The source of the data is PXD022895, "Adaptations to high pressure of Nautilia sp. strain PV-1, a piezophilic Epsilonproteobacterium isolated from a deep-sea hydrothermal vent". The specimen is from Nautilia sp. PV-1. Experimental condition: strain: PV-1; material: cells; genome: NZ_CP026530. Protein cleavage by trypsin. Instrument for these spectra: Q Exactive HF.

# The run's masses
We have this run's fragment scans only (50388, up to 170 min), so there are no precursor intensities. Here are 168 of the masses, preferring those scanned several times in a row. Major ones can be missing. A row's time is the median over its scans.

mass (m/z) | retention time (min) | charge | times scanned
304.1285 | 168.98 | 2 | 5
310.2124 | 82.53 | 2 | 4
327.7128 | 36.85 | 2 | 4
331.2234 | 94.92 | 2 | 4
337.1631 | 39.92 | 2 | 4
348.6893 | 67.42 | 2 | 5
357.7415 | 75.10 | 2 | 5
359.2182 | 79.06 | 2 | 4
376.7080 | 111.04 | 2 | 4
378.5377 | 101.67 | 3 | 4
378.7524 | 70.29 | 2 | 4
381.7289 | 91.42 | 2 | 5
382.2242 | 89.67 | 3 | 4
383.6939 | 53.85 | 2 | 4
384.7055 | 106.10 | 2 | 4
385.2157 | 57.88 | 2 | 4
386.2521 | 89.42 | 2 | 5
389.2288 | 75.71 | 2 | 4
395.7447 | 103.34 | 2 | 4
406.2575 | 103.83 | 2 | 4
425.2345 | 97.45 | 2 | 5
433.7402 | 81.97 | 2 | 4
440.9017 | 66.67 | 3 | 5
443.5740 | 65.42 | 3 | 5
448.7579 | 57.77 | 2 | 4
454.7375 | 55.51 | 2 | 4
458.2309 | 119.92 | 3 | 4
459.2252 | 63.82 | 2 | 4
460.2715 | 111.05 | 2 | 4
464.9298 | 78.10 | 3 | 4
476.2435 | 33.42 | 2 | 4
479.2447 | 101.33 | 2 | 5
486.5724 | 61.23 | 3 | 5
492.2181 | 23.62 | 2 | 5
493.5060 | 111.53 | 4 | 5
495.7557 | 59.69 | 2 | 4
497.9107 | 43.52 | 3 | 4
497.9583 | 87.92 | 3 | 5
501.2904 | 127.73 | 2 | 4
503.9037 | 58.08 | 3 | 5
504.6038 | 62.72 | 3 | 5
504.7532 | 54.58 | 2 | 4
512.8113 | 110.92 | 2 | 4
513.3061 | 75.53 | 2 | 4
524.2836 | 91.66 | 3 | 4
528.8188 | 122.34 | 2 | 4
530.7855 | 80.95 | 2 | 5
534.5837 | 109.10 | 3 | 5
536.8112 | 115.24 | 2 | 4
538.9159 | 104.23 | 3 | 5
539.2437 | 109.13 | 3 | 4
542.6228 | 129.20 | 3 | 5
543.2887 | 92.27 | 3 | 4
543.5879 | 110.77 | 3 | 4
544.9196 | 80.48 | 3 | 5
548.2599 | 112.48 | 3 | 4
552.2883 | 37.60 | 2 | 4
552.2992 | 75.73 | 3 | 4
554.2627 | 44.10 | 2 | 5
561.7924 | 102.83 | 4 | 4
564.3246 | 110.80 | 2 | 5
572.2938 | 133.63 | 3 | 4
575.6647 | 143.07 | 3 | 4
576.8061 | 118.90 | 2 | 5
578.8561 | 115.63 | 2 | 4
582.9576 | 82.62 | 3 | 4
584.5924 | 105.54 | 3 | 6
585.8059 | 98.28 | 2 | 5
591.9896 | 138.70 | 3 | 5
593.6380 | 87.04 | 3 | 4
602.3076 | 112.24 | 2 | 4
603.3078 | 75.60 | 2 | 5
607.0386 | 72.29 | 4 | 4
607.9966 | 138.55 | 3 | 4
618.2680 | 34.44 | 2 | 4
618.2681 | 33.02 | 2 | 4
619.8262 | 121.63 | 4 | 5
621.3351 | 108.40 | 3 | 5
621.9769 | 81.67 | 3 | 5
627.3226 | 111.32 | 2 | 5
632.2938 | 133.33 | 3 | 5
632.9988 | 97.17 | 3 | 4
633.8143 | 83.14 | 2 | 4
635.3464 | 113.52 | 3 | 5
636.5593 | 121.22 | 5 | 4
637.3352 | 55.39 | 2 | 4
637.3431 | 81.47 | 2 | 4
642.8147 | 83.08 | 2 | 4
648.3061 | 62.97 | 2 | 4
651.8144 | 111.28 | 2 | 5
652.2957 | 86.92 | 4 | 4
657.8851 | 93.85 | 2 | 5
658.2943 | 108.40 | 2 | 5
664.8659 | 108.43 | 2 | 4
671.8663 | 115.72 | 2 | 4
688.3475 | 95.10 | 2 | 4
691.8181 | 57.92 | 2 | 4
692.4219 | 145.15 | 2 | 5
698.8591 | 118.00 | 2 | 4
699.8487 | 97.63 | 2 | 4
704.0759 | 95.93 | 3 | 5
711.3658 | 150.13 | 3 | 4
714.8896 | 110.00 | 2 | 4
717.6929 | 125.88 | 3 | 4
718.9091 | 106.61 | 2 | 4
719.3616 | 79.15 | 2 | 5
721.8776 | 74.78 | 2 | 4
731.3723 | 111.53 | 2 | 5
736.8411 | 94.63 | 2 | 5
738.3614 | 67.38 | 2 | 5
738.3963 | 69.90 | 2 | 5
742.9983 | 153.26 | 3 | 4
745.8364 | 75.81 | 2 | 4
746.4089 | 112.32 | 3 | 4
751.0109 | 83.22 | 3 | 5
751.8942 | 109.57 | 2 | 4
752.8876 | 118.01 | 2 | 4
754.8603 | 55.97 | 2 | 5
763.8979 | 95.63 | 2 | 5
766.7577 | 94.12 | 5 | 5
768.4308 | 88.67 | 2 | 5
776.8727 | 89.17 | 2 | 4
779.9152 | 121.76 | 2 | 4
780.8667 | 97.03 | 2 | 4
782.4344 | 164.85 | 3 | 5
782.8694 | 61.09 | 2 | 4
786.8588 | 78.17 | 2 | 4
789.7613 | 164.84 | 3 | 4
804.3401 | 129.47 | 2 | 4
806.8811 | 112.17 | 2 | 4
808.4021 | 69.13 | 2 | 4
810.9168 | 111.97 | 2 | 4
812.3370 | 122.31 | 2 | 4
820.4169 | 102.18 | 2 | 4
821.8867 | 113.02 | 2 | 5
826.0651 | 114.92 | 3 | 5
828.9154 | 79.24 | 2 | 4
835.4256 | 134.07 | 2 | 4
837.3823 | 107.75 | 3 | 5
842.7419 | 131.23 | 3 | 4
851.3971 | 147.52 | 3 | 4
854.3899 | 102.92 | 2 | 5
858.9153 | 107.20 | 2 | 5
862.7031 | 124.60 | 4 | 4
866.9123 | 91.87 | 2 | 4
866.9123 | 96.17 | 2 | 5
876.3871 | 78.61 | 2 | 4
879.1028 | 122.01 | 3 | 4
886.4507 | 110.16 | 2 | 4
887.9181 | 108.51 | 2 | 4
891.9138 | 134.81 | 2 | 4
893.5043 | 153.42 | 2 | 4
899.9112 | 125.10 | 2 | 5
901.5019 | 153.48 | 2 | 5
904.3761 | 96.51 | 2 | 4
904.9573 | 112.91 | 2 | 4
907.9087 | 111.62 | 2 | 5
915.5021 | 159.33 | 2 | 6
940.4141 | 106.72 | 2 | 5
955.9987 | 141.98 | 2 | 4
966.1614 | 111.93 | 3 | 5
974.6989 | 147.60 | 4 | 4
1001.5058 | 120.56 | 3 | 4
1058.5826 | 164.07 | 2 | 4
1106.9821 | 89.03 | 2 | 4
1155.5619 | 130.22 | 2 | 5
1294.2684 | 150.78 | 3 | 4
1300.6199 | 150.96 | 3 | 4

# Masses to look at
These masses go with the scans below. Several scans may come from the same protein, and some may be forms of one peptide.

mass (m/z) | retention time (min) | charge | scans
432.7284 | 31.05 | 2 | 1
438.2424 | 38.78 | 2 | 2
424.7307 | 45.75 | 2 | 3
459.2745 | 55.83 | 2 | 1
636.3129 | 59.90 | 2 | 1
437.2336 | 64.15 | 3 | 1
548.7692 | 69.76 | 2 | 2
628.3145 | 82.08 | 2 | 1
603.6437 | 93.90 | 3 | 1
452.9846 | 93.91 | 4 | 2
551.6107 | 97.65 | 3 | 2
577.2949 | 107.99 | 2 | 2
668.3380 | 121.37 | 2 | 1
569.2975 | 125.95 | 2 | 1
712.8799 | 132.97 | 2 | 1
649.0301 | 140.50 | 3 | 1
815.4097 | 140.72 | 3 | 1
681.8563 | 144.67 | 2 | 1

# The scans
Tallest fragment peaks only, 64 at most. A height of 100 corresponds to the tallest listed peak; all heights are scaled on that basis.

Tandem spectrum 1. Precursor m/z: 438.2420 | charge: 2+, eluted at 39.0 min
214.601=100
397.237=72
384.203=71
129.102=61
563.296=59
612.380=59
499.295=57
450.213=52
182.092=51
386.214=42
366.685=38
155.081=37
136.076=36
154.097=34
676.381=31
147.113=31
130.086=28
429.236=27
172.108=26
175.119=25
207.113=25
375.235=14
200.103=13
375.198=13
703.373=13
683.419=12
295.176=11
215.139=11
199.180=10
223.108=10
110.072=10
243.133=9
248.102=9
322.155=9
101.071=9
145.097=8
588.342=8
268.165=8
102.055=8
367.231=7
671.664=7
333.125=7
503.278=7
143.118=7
Rank 1: QAIIQM(+15.99)R [0.90]
Source protein: Pyridoxine 5'-phosphate synthase (pdxJ, B9LAE4, Nautilia profundicola)
Fragment ions: 175.119 = y1; 322.155 = y2; 450.213 = y3; 563.296 = y4; 676.381 = y5; 200.103 = b2; 386.214 = y3-CH4SO; 612.380 = y5-CH4SO; 683.419 = y6-CH4SO; 182.092 = b2-H2O; 295.176 = b3-H2O; 101.071 = a1; 172.108 = a2; 429.236 = precursor-H2O(2+)

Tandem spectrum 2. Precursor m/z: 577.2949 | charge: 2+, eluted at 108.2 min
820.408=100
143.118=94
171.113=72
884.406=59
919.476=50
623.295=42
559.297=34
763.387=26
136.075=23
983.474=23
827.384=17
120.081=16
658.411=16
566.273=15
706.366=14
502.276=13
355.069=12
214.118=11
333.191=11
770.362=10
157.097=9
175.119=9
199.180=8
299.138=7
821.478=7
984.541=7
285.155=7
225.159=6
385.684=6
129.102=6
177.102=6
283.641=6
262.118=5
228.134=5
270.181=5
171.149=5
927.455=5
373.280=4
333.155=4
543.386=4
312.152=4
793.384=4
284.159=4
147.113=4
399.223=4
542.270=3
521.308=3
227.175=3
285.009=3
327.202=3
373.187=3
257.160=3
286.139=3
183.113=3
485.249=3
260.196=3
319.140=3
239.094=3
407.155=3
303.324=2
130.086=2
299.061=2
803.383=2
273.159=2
Rank 1: AVVGGFGPFM(+15.99)R [0.99]
Source protein: 7-alpha-hydroxysteroid dehydrogenase (NAMH_0962, B9L9Q6, Nautilia profundicola)
Fragment ions: 175.119 = y1; 566.273 = y4; 623.295 = y5; 312.152 = y5(2+); 770.362 = y6; 385.684 = y6(2+); 827.384 = y7; 884.406 = y8; 983.474 = y9; 171.113 = b2; 270.181 = b3; 327.202 = b4; 502.276 = y4-CH4SO; 559.297 = y5-CH4SO; 706.366 = y6-CH4SO; 763.387 = y7-CH4SO; 820.408 = y8-CH4SO; 919.476 = y9-CH4SO; 143.118 = a2; 129.102 = internal-VG-CO; 157.097 = internal-VG; 214.118 = internal-VGG; 262.118 = internal-GGF; 319.140 = internal-GGFG; 120.081 = imm. F

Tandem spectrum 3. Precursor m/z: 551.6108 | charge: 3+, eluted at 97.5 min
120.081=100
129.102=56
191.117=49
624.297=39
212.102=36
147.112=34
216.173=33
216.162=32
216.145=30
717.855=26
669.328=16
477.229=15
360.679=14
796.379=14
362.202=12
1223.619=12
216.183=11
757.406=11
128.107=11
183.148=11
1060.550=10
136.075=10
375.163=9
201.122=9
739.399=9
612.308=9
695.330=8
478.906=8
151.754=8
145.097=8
Rank 1: AFPNYEEVKAEVEK [0.90]
Source protein: 7-alpha-hydroxysteroid dehydrogenase (NAMH_0962, B9L9Q6, Nautilia profundicola)
Fragment ions: 147.112 = y1; 1060.550 = y9; 1223.619 = y10; 612.308 = y10(2+); 669.328 = y11(2+); 717.855 = y12(2+); 478.906 = y12(3+); 129.102 = y1-H2O; 191.117 = a2; 212.102 = internal-PN; 375.163 = internal-PNY; 120.081 = imm. F; 136.075 = imm. Y

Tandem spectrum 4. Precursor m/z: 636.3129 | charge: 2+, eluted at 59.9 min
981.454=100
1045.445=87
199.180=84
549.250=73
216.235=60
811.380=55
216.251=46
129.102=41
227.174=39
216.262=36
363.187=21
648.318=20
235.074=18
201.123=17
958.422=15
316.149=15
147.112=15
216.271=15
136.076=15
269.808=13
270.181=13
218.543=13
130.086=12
Rank 1: ILSM(+15.99)YVGESEK [0.99]
Source protein: Aaa family atpase (NAMH_1424, B9L628, Nautilia profundicola)
Fragment ions: 147.112 = y1; 363.187 = y3; 549.250 = y5; 648.318 = y6; 811.380 = y7; 958.422 = y8; 1045.445 = y9; 227.174 = b2; 129.102 = y1-H2O; 130.086 = y1-NH3; 316.149 = y6-NH3(2+); 981.454 = y9-CH4SO; 199.180 = a2; 201.123 = internal-LS; 235.074 = internal-SM(+15.99); 136.076 = imm. Y

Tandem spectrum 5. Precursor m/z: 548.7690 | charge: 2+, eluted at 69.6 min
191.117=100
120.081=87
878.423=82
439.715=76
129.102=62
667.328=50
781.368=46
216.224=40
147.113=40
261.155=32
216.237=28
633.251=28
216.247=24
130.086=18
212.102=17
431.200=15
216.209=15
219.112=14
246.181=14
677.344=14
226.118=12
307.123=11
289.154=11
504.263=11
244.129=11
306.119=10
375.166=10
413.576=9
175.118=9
Against scan 3, the neutral mass is about 556.29 Da lighter. The peaks in common include scan 3's y1. Moved by the same mass, divided by the ion's charge: scan 3's y9 to 504.263 (y4 here), y10 to 667.328 (y5 here), y12(2+) to 439.715 (y7(2+) here).
Rank 1: AFPNYEEVK [0.99]
Source protein: 7-alpha-hydroxysteroid dehydrogenase (NAMH_0962, B9L9Q6, Nautilia profundicola)
Fragment ions: 147.113 = y1; 246.181 = y2; 504.263 = y4; 667.328 = y5; 781.368 = y6; 878.423 = y7; 439.715 = y7(2+); 219.112 = b2; 129.102 = y1-H2O; 130.086 = y1-NH3; 431.200 = y7-NH3(2+); 191.117 = a2; 212.102 = internal-PN; 375.166 = internal-PNY; 633.251 = internal-PNYEE; 120.081 = imm. F

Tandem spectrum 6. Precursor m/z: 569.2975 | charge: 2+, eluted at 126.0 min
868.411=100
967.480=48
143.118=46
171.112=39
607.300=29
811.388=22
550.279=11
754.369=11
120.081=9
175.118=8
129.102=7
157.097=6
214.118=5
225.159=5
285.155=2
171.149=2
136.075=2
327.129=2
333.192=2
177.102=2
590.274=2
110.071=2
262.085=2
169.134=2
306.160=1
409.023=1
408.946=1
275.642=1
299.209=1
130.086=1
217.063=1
Against scan 2, the neutral mass is about 15.99 Da lighter. Recurring here: that scan's b2 and y1. Moved by the same mass: scan 2's y4 to 550.279, y5 to 607.300, y6 to 754.369, y7 to 811.388, y8 to 868.411.
Rank 1: AVVGGFGPFMR [0.99]
Source protein: 7-alpha-hydroxysteroid dehydrogenase (NAMH_0962, B9L9Q6, Nautilia profundicola)
Fragment ions: 175.118 = y1; 306.160 = y2; 550.279 = y4; 607.300 = y5; 754.369 = y6; 811.388 = y7; 868.411 = y8; 967.480 = y9; 171.112 = b2; 590.274 = y5-NH3; 143.118 = a2; 129.102 = internal-VG-CO; 157.097 = internal-VG; 214.118 = internal-VGG; 120.081 = imm. F

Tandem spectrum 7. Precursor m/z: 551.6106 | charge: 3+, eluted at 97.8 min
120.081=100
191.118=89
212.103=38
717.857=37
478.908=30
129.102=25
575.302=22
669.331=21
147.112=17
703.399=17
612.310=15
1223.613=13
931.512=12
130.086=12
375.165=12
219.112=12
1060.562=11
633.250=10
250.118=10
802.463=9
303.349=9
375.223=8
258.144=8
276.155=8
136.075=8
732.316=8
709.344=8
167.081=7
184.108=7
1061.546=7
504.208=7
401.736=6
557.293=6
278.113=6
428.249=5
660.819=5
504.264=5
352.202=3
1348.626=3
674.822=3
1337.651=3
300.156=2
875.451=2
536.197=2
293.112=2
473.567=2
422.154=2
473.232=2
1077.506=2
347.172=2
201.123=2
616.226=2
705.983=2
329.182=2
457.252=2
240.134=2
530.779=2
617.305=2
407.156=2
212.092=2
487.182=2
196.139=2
Same precursor as scan 3 and at about the same time. Recurring here: that scan's y1, y10, y10(2+), y11(2+), y12(2+) and y12(3+).
Rank 1: AFPNYEEVKAEVEK [0.99]
Source protein: 7-alpha-hydroxysteroid dehydrogenase (NAMH_0962, B9L9Q6, Nautilia profundicola)
Fragment ions: 147.112 = y1; 276.155 = y2; 375.223 = y3; 504.264 = y4; 575.302 = y5; 703.399 = y6; 352.202 = y6(2+); 802.463 = y7; 401.736 = y7(2+); 931.512 = y8; 530.779 = y9(2+); 1223.613 = y10; 612.310 = y10(2+); 1337.651 = y11; 669.331 = y11(2+); 717.857 = y12(2+); 478.908 = y12(3+); 219.112 = b2; 129.102 = y1-H2O; 130.086 = y1-NH3; 258.144 = y2-H2O; 557.293 = y5-H2O; 457.252 = y8-H2O(2+); 660.819 = y11-NH3(2+); 709.344 = y12-NH3(2+); 191.118 = a2; 184.108 = internal-PN-CO; 212.103 = internal-PN; 250.118 = internal-NY-CO; 278.113 = internal-NY; 293.112 = internal-YE; 300.156 = internal-AEV; 329.182 = internal-KAE; 375.165 = internal-PNY; 407.156 = internal-NYE; 422.154 = internal-YEE; 428.249 = internal-EVKA; 504.208 = internal-PNYE; 536.197 = internal-NYEE; 633.250 = internal-PNYEE; 732.316 = internal-PNYEEV; 120.081 = imm. F; 136.075 = imm. Y

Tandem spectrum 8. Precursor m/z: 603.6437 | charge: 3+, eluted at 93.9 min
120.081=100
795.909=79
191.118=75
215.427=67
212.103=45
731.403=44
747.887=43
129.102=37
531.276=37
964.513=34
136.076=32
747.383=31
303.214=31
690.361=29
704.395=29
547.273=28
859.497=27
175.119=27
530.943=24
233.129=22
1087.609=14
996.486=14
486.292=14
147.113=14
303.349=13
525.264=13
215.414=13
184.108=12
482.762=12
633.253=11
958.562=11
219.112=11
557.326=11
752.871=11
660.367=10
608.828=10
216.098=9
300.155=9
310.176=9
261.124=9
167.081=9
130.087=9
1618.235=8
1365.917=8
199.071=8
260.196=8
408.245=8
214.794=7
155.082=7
Against scan 3, this peptide measures about 156.10 Da heavier. Moved by the same mass, divided by the ion's charge: that scan's y1 to 303.214 (y2 here), y10(2+) to 690.361 (y11(2+) here), y11(2+) to 747.383 (y12(2+) here), y12(2+) to 795.909 (y13(2+) here), y12(3+) to 530.943 (y13(3+) here).
Rank 1: AFPNYEEVKAEVEKR [0.99]
Source protein: 7-alpha-hydroxysteroid dehydrogenase (NAMH_0962, B9L9Q6, Nautilia profundicola)
Fragment ions: 175.119 = y1; 303.214 = y2; 660.367 = y5; 731.403 = y6; 859.497 = y7; 958.562 = y8; 1087.609 = y9; 608.828 = y10(2+); 690.361 = y11(2+); 747.383 = y12(2+); 795.909 = y13(2+); 530.943 = y13(3+); 219.112 = b2; 191.118 = a2; 184.108 = internal-PN-CO; 212.103 = internal-PN; 300.155 = internal-AEV; 633.253 = internal-PNYEE; 120.081 = imm. F; 136.076 = imm. Y; 531.276 = y13(3+) isotope; 747.887 = y12(2+) isotope
Likely co-fragmented peptide: NEPYFAPEIK (2+, m/z 604.30): 147.113 = y1; 260.196 = y2; 486.292 = y4; 557.326 = y5; 704.395 = y6; 964.513 = y8

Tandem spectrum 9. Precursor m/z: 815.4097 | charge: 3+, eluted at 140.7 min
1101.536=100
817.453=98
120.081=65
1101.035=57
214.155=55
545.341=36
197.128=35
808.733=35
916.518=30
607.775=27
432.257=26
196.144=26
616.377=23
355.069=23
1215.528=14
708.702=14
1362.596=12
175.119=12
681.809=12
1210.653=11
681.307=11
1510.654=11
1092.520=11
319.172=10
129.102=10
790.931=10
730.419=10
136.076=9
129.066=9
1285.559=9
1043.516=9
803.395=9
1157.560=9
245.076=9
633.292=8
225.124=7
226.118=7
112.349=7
Rank 1: QIDEDFDRVDFFVSNAIISGR via the M+1 peak [0.90]
Source protein: 7-alpha-hydroxysteroid dehydrogenase (NAMH_0962, B9L9Q6, Nautilia profundicola)
Fragment ions: 175.119 = y1; 319.172 = y3; 432.257 = y4; 545.341 = y5; 616.377 = y6; 730.419 = y7; 817.453 = y8; 916.518 = y9; 1210.653 = y11; 790.931 = y14(2+); 1101.536 = y19(2+); 1092.520 = y19-H2O(2+); 225.124 = b2-NH3; 1215.528 = b10-H2O; 1362.596 = b11-H2O; 681.809 = b11-H2O(2+); 1510.654 = b12-NH3; 214.155 = a2; 245.076 = internal-DE; 120.081 = imm. F

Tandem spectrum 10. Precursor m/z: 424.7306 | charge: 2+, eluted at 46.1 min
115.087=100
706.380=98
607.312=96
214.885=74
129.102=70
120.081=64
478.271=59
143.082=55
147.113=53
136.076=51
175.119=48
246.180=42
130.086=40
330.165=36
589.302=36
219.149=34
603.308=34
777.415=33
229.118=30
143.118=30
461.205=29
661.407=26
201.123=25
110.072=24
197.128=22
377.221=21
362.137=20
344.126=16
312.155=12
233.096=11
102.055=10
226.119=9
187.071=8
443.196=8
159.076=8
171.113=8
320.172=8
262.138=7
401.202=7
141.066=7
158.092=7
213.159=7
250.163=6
Rank 1: AAVETMVK [0.99]
Source protein: 7-alpha-hydroxysteroid dehydrogenase (NAMH_0962, B9L9Q6, Nautilia profundicola)
Fragment ions: 147.113 = y1; 246.180 = y2; 377.221 = y3; 478.271 = y4; 607.312 = y5; 706.380 = y6; 777.415 = y7; 143.082 = b2; 129.102 = y1-H2O; 130.086 = y1-NH3; 589.302 = y5-H2O; 115.087 = a2; 143.118 = internal-AV-CO; 171.113 = internal-AV; 201.123 = internal-VE-CO; 229.118 = internal-VE; 233.096 = internal-TM; 312.155 = internal-VET-H2O; 330.165 = internal-VET; 344.126 = internal-ETM-H2O; 362.137 = internal-ETM; 401.202 = internal-AVET; 461.205 = internal-VETM; 102.055 = imm. E

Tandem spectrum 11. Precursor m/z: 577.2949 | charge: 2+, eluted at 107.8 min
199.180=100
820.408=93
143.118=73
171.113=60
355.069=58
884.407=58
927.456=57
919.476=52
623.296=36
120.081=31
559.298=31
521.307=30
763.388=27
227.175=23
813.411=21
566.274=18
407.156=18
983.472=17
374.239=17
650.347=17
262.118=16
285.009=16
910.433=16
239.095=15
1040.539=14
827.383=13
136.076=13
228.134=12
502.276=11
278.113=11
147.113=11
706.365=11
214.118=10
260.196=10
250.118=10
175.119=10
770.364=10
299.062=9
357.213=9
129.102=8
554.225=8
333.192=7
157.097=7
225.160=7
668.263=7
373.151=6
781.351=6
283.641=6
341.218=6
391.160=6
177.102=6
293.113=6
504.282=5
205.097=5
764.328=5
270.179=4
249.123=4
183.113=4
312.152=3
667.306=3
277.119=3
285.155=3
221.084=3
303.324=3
The same precursor as scan 2 and at about the same time. Recurring here: that scan's y1, y4, y5, y5(2+), y6, y7, y8 and y9.
Rank 1: AVVGGFGPFM(+15.99)R [0.99]
Source protein: 7-alpha-hydroxysteroid dehydrogenase (NAMH_0962, B9L9Q6, Nautilia profundicola)
Fragment ions: 175.119 = y1; 566.274 = y4; 623.296 = y5; 312.152 = y5(2+); 770.364 = y6; 827.383 = y7; 884.407 = y8; 983.472 = y9; 171.113 = b2; 270.179 = b3; 502.276 = y4-CH4SO; 559.298 = y5-CH4SO; 706.365 = y6-CH4SO; 763.388 = y7-CH4SO; 820.408 = y8-CH4SO; 919.476 = y9-CH4SO; 143.118 = a2; 214.118 = internal-VGG; 262.118 = internal-GGF; 120.081 = imm. F

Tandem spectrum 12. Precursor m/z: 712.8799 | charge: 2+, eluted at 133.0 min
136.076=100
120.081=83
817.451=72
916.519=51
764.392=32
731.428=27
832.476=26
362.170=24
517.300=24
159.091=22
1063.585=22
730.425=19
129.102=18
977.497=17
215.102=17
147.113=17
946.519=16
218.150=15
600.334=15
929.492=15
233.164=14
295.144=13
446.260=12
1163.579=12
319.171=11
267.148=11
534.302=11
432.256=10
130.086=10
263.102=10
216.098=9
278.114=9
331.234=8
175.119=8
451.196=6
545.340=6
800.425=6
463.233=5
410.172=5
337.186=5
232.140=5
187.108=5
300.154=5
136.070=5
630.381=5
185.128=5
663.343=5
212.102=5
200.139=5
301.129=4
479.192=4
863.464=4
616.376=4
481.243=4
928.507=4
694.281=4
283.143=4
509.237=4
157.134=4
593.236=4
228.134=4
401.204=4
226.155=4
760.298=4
Rank 1: VDFFVSNAIISGR [0.99]
Source protein: 7-alpha-hydroxysteroid dehydrogenase (NAMH_0962, B9L9Q6, Nautilia profundicola)
Fragment ions: 175.119 = y1; 232.140 = y2; 319.171 = y3; 432.256 = y4; 545.340 = y5; 616.376 = y6; 730.425 = y7; 817.451 = y8; 916.519 = y9; 1063.585 = y10; 663.343 = y12(2+); 215.102 = b2; 362.170 = b3; 509.237 = b4; 800.425 = y8-NH3; 187.108 = a2; 481.243 = a4; 410.172 = internal-DFF; 120.081 = imm. F
Likely co-fragmented peptide: FLWNVTEPVYR (2+, m/z 712.37): 534.302 = y4; 764.392 = y6; 863.464 = y7; 977.497 = y8; 1163.579 = y9

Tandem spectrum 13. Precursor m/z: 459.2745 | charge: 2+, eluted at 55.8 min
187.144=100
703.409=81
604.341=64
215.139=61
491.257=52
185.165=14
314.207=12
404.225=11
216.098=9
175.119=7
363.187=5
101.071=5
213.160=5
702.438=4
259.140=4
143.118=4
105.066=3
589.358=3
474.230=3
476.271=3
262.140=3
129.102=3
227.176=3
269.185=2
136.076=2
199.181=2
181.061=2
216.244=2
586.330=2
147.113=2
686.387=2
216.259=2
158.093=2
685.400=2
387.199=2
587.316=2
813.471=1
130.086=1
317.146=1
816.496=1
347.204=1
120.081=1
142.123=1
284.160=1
Rank 1: TLVISGATR [0.99]
Source protein: 7-alpha-hydroxysteroid dehydrogenase (NAMH_0962, B9L9Q6, Nautilia profundicola)
Fragment ions: 175.119 = y1; 347.204 = y3; 404.225 = y4; 491.257 = y5; 604.341 = y6; 703.409 = y7; 816.496 = y8; 215.139 = b2; 314.207 = b3; 158.093 = y1-NH3; 259.140 = y2-NH3; 387.199 = y4-NH3; 474.230 = y5-NH3; 586.330 = y6-H2O; 587.316 = y6-NH3; 685.400 = y7-H2O; 686.387 = y7-NH3; 187.144 = a2; 185.165 = internal-LV-CO; 213.160 = internal-LV; 216.098 = internal-SGA; 317.146 = internal-SGAT

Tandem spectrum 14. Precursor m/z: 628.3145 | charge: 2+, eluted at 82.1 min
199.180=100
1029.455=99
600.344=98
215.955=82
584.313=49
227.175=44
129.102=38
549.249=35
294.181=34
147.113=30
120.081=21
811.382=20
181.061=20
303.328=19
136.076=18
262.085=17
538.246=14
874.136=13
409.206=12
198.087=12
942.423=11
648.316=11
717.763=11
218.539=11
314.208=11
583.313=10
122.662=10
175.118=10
Against scan 4, the neutral mass is about 16.00 Da lighter. Recurring here: scan 4's b2, y1, y5, y6 and y7. Moved by the same mass: scan 4's y8 to 942.423, y9 to 1029.455.
Rank 1: ILSMYVGESEK [0.99]
Source protein: Aaa family atpase (NAMH_1424, B9L628, Nautilia profundicola)
Fragment ions: 147.113 = y1; 549.249 = y5; 648.316 = y6; 811.382 = y7; 942.423 = y8; 1029.455 = y9; 227.175 = b2; 314.208 = b3; 129.102 = y1-H2O; 199.180 = a2; 136.076 = imm. Y

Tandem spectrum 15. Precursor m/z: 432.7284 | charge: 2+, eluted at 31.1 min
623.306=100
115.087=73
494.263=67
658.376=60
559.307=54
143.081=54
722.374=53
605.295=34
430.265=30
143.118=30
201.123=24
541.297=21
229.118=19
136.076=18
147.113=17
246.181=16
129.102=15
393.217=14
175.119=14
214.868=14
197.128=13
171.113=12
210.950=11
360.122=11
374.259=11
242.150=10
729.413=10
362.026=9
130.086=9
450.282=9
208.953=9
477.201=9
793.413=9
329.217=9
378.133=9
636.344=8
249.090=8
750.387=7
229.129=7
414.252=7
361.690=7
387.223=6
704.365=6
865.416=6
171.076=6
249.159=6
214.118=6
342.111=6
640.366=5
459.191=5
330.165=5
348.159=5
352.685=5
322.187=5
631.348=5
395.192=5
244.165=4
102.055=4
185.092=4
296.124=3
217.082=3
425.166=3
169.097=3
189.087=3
Against scan 10, the neutral mass is about 16.00 Da heavier. Recurring here: that scan's b2, y1 and y2. Moved by the same mass: scan 10's y3 to 393.217, y4 to 494.263, y5 to 623.306, y6 to 722.374, y7 to 793.413.
Rank 1: AAVETM(+15.99)VK [0.99]
Source protein: 7-alpha-hydroxysteroid dehydrogenase (NAMH_0962, B9L9Q6, Nautilia profundicola)
Fragment ions: 147.113 = y1; 246.181 = y2; 393.217 = y3; 494.263 = y4; 623.306 = y5; 722.374 = y6; 361.690 = y6(2+); 793.413 = y7; 143.081 = b2; 242.150 = b3; 129.102 = y1-H2O; 130.086 = y1-NH3; 329.217 = y3-CH4SO; 430.265 = y4-CH4SO; 559.307 = y5-CH4SO; 605.295 = y5-H2O; 658.376 = y6-CH4SO; 704.365 = y6-H2O; 352.685 = y6-H2O(2+); 729.413 = y7-CH4SO; 115.087 = a2; 143.118 = internal-AV-CO; 171.113 = internal-AV; 201.123 = internal-VE-CO; 229.118 = internal-VE; 249.090 = internal-TM(+15.99); 330.165 = internal-VET; 348.159 = internal-TM(+15.99)V; 360.122 = internal-ETM(+15.99)-H2O; 378.133 = internal-ETM(+15.99); 477.201 = internal-VETM(+15.99); 102.055 = imm. E

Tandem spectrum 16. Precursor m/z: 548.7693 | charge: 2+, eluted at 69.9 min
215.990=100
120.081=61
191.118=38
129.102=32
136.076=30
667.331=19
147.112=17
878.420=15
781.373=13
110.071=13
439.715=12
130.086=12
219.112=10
The same precursor as scan 5 and at about the same time. Recurring here: that scan's b2, y1, y5, y6, y7 and y7(2+).
Rank 1: AFPNYEEVK [0.99]
Source protein: 7-alpha-hydroxysteroid dehydrogenase (NAMH_0962, B9L9Q6, Nautilia profundicola)
Fragment ions: 147.112 = y1; 667.331 = y5; 781.373 = y6; 878.420 = y7; 439.715 = y7(2+); 219.112 = b2; 129.102 = y1-H2O; 130.086 = y1-NH3; 191.118 = a2; 120.081 = imm. F; 136.076 = imm. Y

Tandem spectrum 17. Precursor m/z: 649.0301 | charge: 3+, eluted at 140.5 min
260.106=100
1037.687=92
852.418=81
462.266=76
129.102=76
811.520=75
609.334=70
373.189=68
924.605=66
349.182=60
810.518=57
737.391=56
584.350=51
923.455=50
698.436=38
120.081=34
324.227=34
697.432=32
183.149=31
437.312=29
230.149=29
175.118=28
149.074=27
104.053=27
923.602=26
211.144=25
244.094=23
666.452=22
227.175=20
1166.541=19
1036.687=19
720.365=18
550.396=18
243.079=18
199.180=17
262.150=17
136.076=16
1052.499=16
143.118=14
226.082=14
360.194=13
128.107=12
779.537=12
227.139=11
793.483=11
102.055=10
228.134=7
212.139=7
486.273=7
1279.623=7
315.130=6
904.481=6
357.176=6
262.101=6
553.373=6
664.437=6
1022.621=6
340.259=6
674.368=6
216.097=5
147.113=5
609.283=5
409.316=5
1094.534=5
Rank 1: TKPILLLNEADQFLSSR [0.99]
Source protein: Aaa family atpase (NAMH_1424, B9L628, Nautilia profundicola)
Fragment ions: 175.118 = y1; 262.150 = y2; 349.182 = y3; 462.266 = y4; 609.334 = y5; 737.391 = y6; 852.418 = y7; 923.455 = y8; 1052.499 = y9; 1166.541 = y10; 1279.623 = y11; 230.149 = b2; 553.373 = b5; 666.452 = b6; 779.537 = b7; 1022.621 = b9; 720.365 = y6-NH3; 360.194 = y6-H2O(2+); 212.139 = b2-H2O; 315.130 = internal-NEA; 324.227 = internal-PIL; 340.259 = internal-ILL; 357.176 = internal-LNE; 437.312 = internal-PILL; 550.396 = internal-PILLL; 664.437 = internal-PILLLN; 102.055 = imm. E; 120.081 = imm. F

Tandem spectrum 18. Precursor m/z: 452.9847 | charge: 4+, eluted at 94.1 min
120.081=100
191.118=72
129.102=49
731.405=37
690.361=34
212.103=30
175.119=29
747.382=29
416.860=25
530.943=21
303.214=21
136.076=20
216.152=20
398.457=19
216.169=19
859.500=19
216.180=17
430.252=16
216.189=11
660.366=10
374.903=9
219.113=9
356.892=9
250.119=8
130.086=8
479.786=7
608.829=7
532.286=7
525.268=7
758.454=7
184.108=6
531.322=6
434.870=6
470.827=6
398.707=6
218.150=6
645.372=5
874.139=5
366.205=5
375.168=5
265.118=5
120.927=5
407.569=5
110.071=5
The same neutral mass as scan 8, at another charge and at about the same time. The peaks in common include scan 8's y2, y5, y6, y7, y10(2+), y11(2+), y12(2+) and y13(3+).
Rank 1: AFPNYEEVKAEVEKR [0.99]
Source protein: 7-alpha-hydroxysteroid dehydrogenase (NAMH_0962, B9L9Q6, Nautilia profundicola)
Fragment ions: 175.119 = y1; 303.214 = y2; 531.322 = y4; 660.366 = y5; 731.405 = y6; 366.205 = y6(2+); 859.500 = y7; 430.252 = y7(2+); 479.786 = y8(2+); 608.829 = y10(2+); 690.361 = y11(2+); 747.382 = y12(2+); 530.943 = y13(3+); 398.457 = y13(4+); 219.113 = b2; 191.118 = a2; 184.108 = internal-PN-CO; 212.103 = internal-PN; 375.168 = internal-PNY; 120.081 = imm. F; 136.076 = imm. Y; 398.707 = y13(4+) isotope

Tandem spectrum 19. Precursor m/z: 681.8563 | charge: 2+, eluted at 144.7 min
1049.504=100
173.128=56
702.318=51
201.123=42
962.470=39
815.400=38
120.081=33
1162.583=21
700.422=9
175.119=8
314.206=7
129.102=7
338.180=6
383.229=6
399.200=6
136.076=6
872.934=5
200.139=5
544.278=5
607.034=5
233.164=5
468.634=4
Rank 1: SLISFLSNYYR [0.99]
Source protein: Urea transporter (NAMH_0705, B9L908, Nautilia profundicola)
Fragment ions: 175.119 = y1; 338.180 = y2; 702.318 = y5; 815.400 = y6; 962.470 = y7; 1049.504 = y8; 1162.583 = y9; 201.123 = b2; 314.206 = b3; 399.200 = y6-H2O(2+); 383.229 = b4-H2O; 173.128 = a2; 120.081 = imm. F; 136.076 = imm. Y

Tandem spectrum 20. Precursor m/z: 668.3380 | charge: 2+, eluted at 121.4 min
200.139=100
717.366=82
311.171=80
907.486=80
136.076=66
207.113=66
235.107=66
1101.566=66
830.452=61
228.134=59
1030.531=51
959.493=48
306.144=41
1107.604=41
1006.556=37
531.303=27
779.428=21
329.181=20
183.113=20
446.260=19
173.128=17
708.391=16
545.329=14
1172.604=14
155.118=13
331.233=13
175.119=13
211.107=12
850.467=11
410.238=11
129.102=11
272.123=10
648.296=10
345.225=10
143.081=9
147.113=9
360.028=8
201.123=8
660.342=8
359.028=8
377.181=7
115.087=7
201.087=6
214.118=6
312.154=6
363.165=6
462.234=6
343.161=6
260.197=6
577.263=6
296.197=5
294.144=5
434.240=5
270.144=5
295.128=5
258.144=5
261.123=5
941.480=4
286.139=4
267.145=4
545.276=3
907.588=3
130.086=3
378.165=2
Rank 1: YAAAELGEWGIR [0.99]
Source protein: 7-alpha-hydroxysteroid dehydrogenase (NAMH_0962, B9L9Q6, Nautilia profundicola)
Fragment ions: 175.119 = y1; 345.225 = y3; 531.303 = y4; 660.342 = y5; 717.366 = y6; 830.452 = y7; 959.493 = y8; 1030.531 = y9; 1101.566 = y10; 1172.604 = y11; 235.107 = b2; 306.144 = b3; 377.181 = b4; 941.480 = y8-H2O; 207.113 = a2; 115.087 = internal-AA-CO; 143.081 = internal-AA; 201.087 = internal-AE; 214.118 = internal-AAA; 272.123 = internal-AAE; 343.161 = internal-AAAE; 136.076 = imm. Y

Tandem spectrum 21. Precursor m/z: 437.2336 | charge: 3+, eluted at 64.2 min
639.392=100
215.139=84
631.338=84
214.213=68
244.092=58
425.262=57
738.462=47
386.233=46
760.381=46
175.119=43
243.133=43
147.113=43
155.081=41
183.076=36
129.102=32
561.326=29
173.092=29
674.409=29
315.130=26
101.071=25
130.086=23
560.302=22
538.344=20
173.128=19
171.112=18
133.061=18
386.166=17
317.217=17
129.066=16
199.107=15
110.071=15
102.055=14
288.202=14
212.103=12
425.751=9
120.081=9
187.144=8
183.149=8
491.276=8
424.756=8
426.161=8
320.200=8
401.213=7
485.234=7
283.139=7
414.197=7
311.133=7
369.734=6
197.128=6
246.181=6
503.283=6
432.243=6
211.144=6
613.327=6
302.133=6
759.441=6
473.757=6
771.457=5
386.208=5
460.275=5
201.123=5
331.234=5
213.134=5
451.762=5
Rank 1: EAGADQVTIHLR [0.99]
Source protein: Pyridoxine 5'-phosphate synthase (pdxJ, B9LAE4, Nautilia profundicola)
Fragment ions: 175.119 = y1; 288.202 = y2; 425.262 = y3; 213.134 = y3(2+); 538.344 = y4; 639.392 = y5; 320.200 = y5(2+); 738.462 = y6; 369.734 = y6(2+); 491.276 = y8(2+); 424.756 = y7-H2O(2+); 183.076 = b2-H2O; 311.133 = b4-H2O; 426.161 = b5-H2O; 102.055 = a1; 173.092 = a2; 244.092 = internal-GAD; 315.130 = internal-ADQ; 414.197 = internal-ADQV; 101.071 = imm. Q; 110.071 = imm. H

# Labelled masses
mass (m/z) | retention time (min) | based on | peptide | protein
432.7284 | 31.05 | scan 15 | AAVETM(+15.99)VK | 7-alpha-hydroxysteroid dehydrogenase (B9L9Q6)
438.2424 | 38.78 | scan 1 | QAIIQM(+15.99)R | pdxJ
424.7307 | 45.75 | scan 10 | AAVETMVK | 7-alpha-hydroxysteroid dehydrogenase (B9L9Q6)
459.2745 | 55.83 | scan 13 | TLVISGATR | 7-alpha-hydroxysteroid dehydrogenase (B9L9Q6)
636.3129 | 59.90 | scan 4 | ILSM(+15.99)YVGESEK | Aaa family atpase (B9L628)
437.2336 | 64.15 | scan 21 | EAGADQVTIHLR | pdxJ
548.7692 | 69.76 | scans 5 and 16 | AFPNYEEVK | 7-alpha-hydroxysteroid dehydrogenase (B9L9Q6)
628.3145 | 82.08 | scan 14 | ILSMYVGESEK | Aaa family atpase (B9L628)
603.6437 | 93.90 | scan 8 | AFPNYEEVKAEVEKR | 7-alpha-hydroxysteroid dehydrogenase (B9L9Q6)
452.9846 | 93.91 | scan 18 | AFPNYEEVKAEVEKR | 7-alpha-hydroxysteroid dehydrogenase (B9L9Q6)
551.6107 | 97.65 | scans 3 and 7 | AFPNYEEVKAEVEK | 7-alpha-hydroxysteroid dehydrogenase (B9L9Q6)
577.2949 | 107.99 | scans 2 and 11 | AVVGGFGPFM(+15.99)R | 7-alpha-hydroxysteroid dehydrogenase (B9L9Q6)
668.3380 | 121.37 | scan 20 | YAAAELGEWGIR | 7-alpha-hydroxysteroid dehydrogenase (B9L9Q6)
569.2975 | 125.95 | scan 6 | AVVGGFGPFMR | 7-alpha-hydroxysteroid dehydrogenase (B9L9Q6)
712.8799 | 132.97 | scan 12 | VDFFVSNAIISGR | 7-alpha-hydroxysteroid dehydrogenase (B9L9Q6)
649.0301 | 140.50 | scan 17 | TKPILLLNEADQFLSSR | Aaa family atpase (B9L628)
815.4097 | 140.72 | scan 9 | QIDEDFDRVDFFVSNAIISGR via the M+1 peak | 7-alpha-hydroxysteroid dehydrogenase (B9L9Q6)
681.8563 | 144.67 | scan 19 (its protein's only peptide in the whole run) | SLISFLSNYYR | Urea transporter (B9L908) (rests on one peptide)

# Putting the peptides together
- Scans 1 and 21: 2 peptides of Pyridoxine 5'-phosphate synthase (pdxJ, B9LAE4, Nautilia profundicola). These scans cover residues 33-44 and 248-254 of its 259 residues.
- Scans 2, 3, 5, 6, 7, 8, 9, 10, 11, 12, 13, 15, 16, 18 and 20: 9 peptides of 7-alpha-hydroxysteroid dehydrogenase (NAMH_0962, B9L9Q6, Nautilia profundicola). These scans cover residues 5-13, 75-106, 165-184 and 200-214 of its 259 residues.
- Scans 4, 14 and 17: 2 peptides of Aaa family atpase (NAMH_1424, B9L628, Nautilia profundicola). These scans cover residues 384-394 and 412-428 of its 570 residues.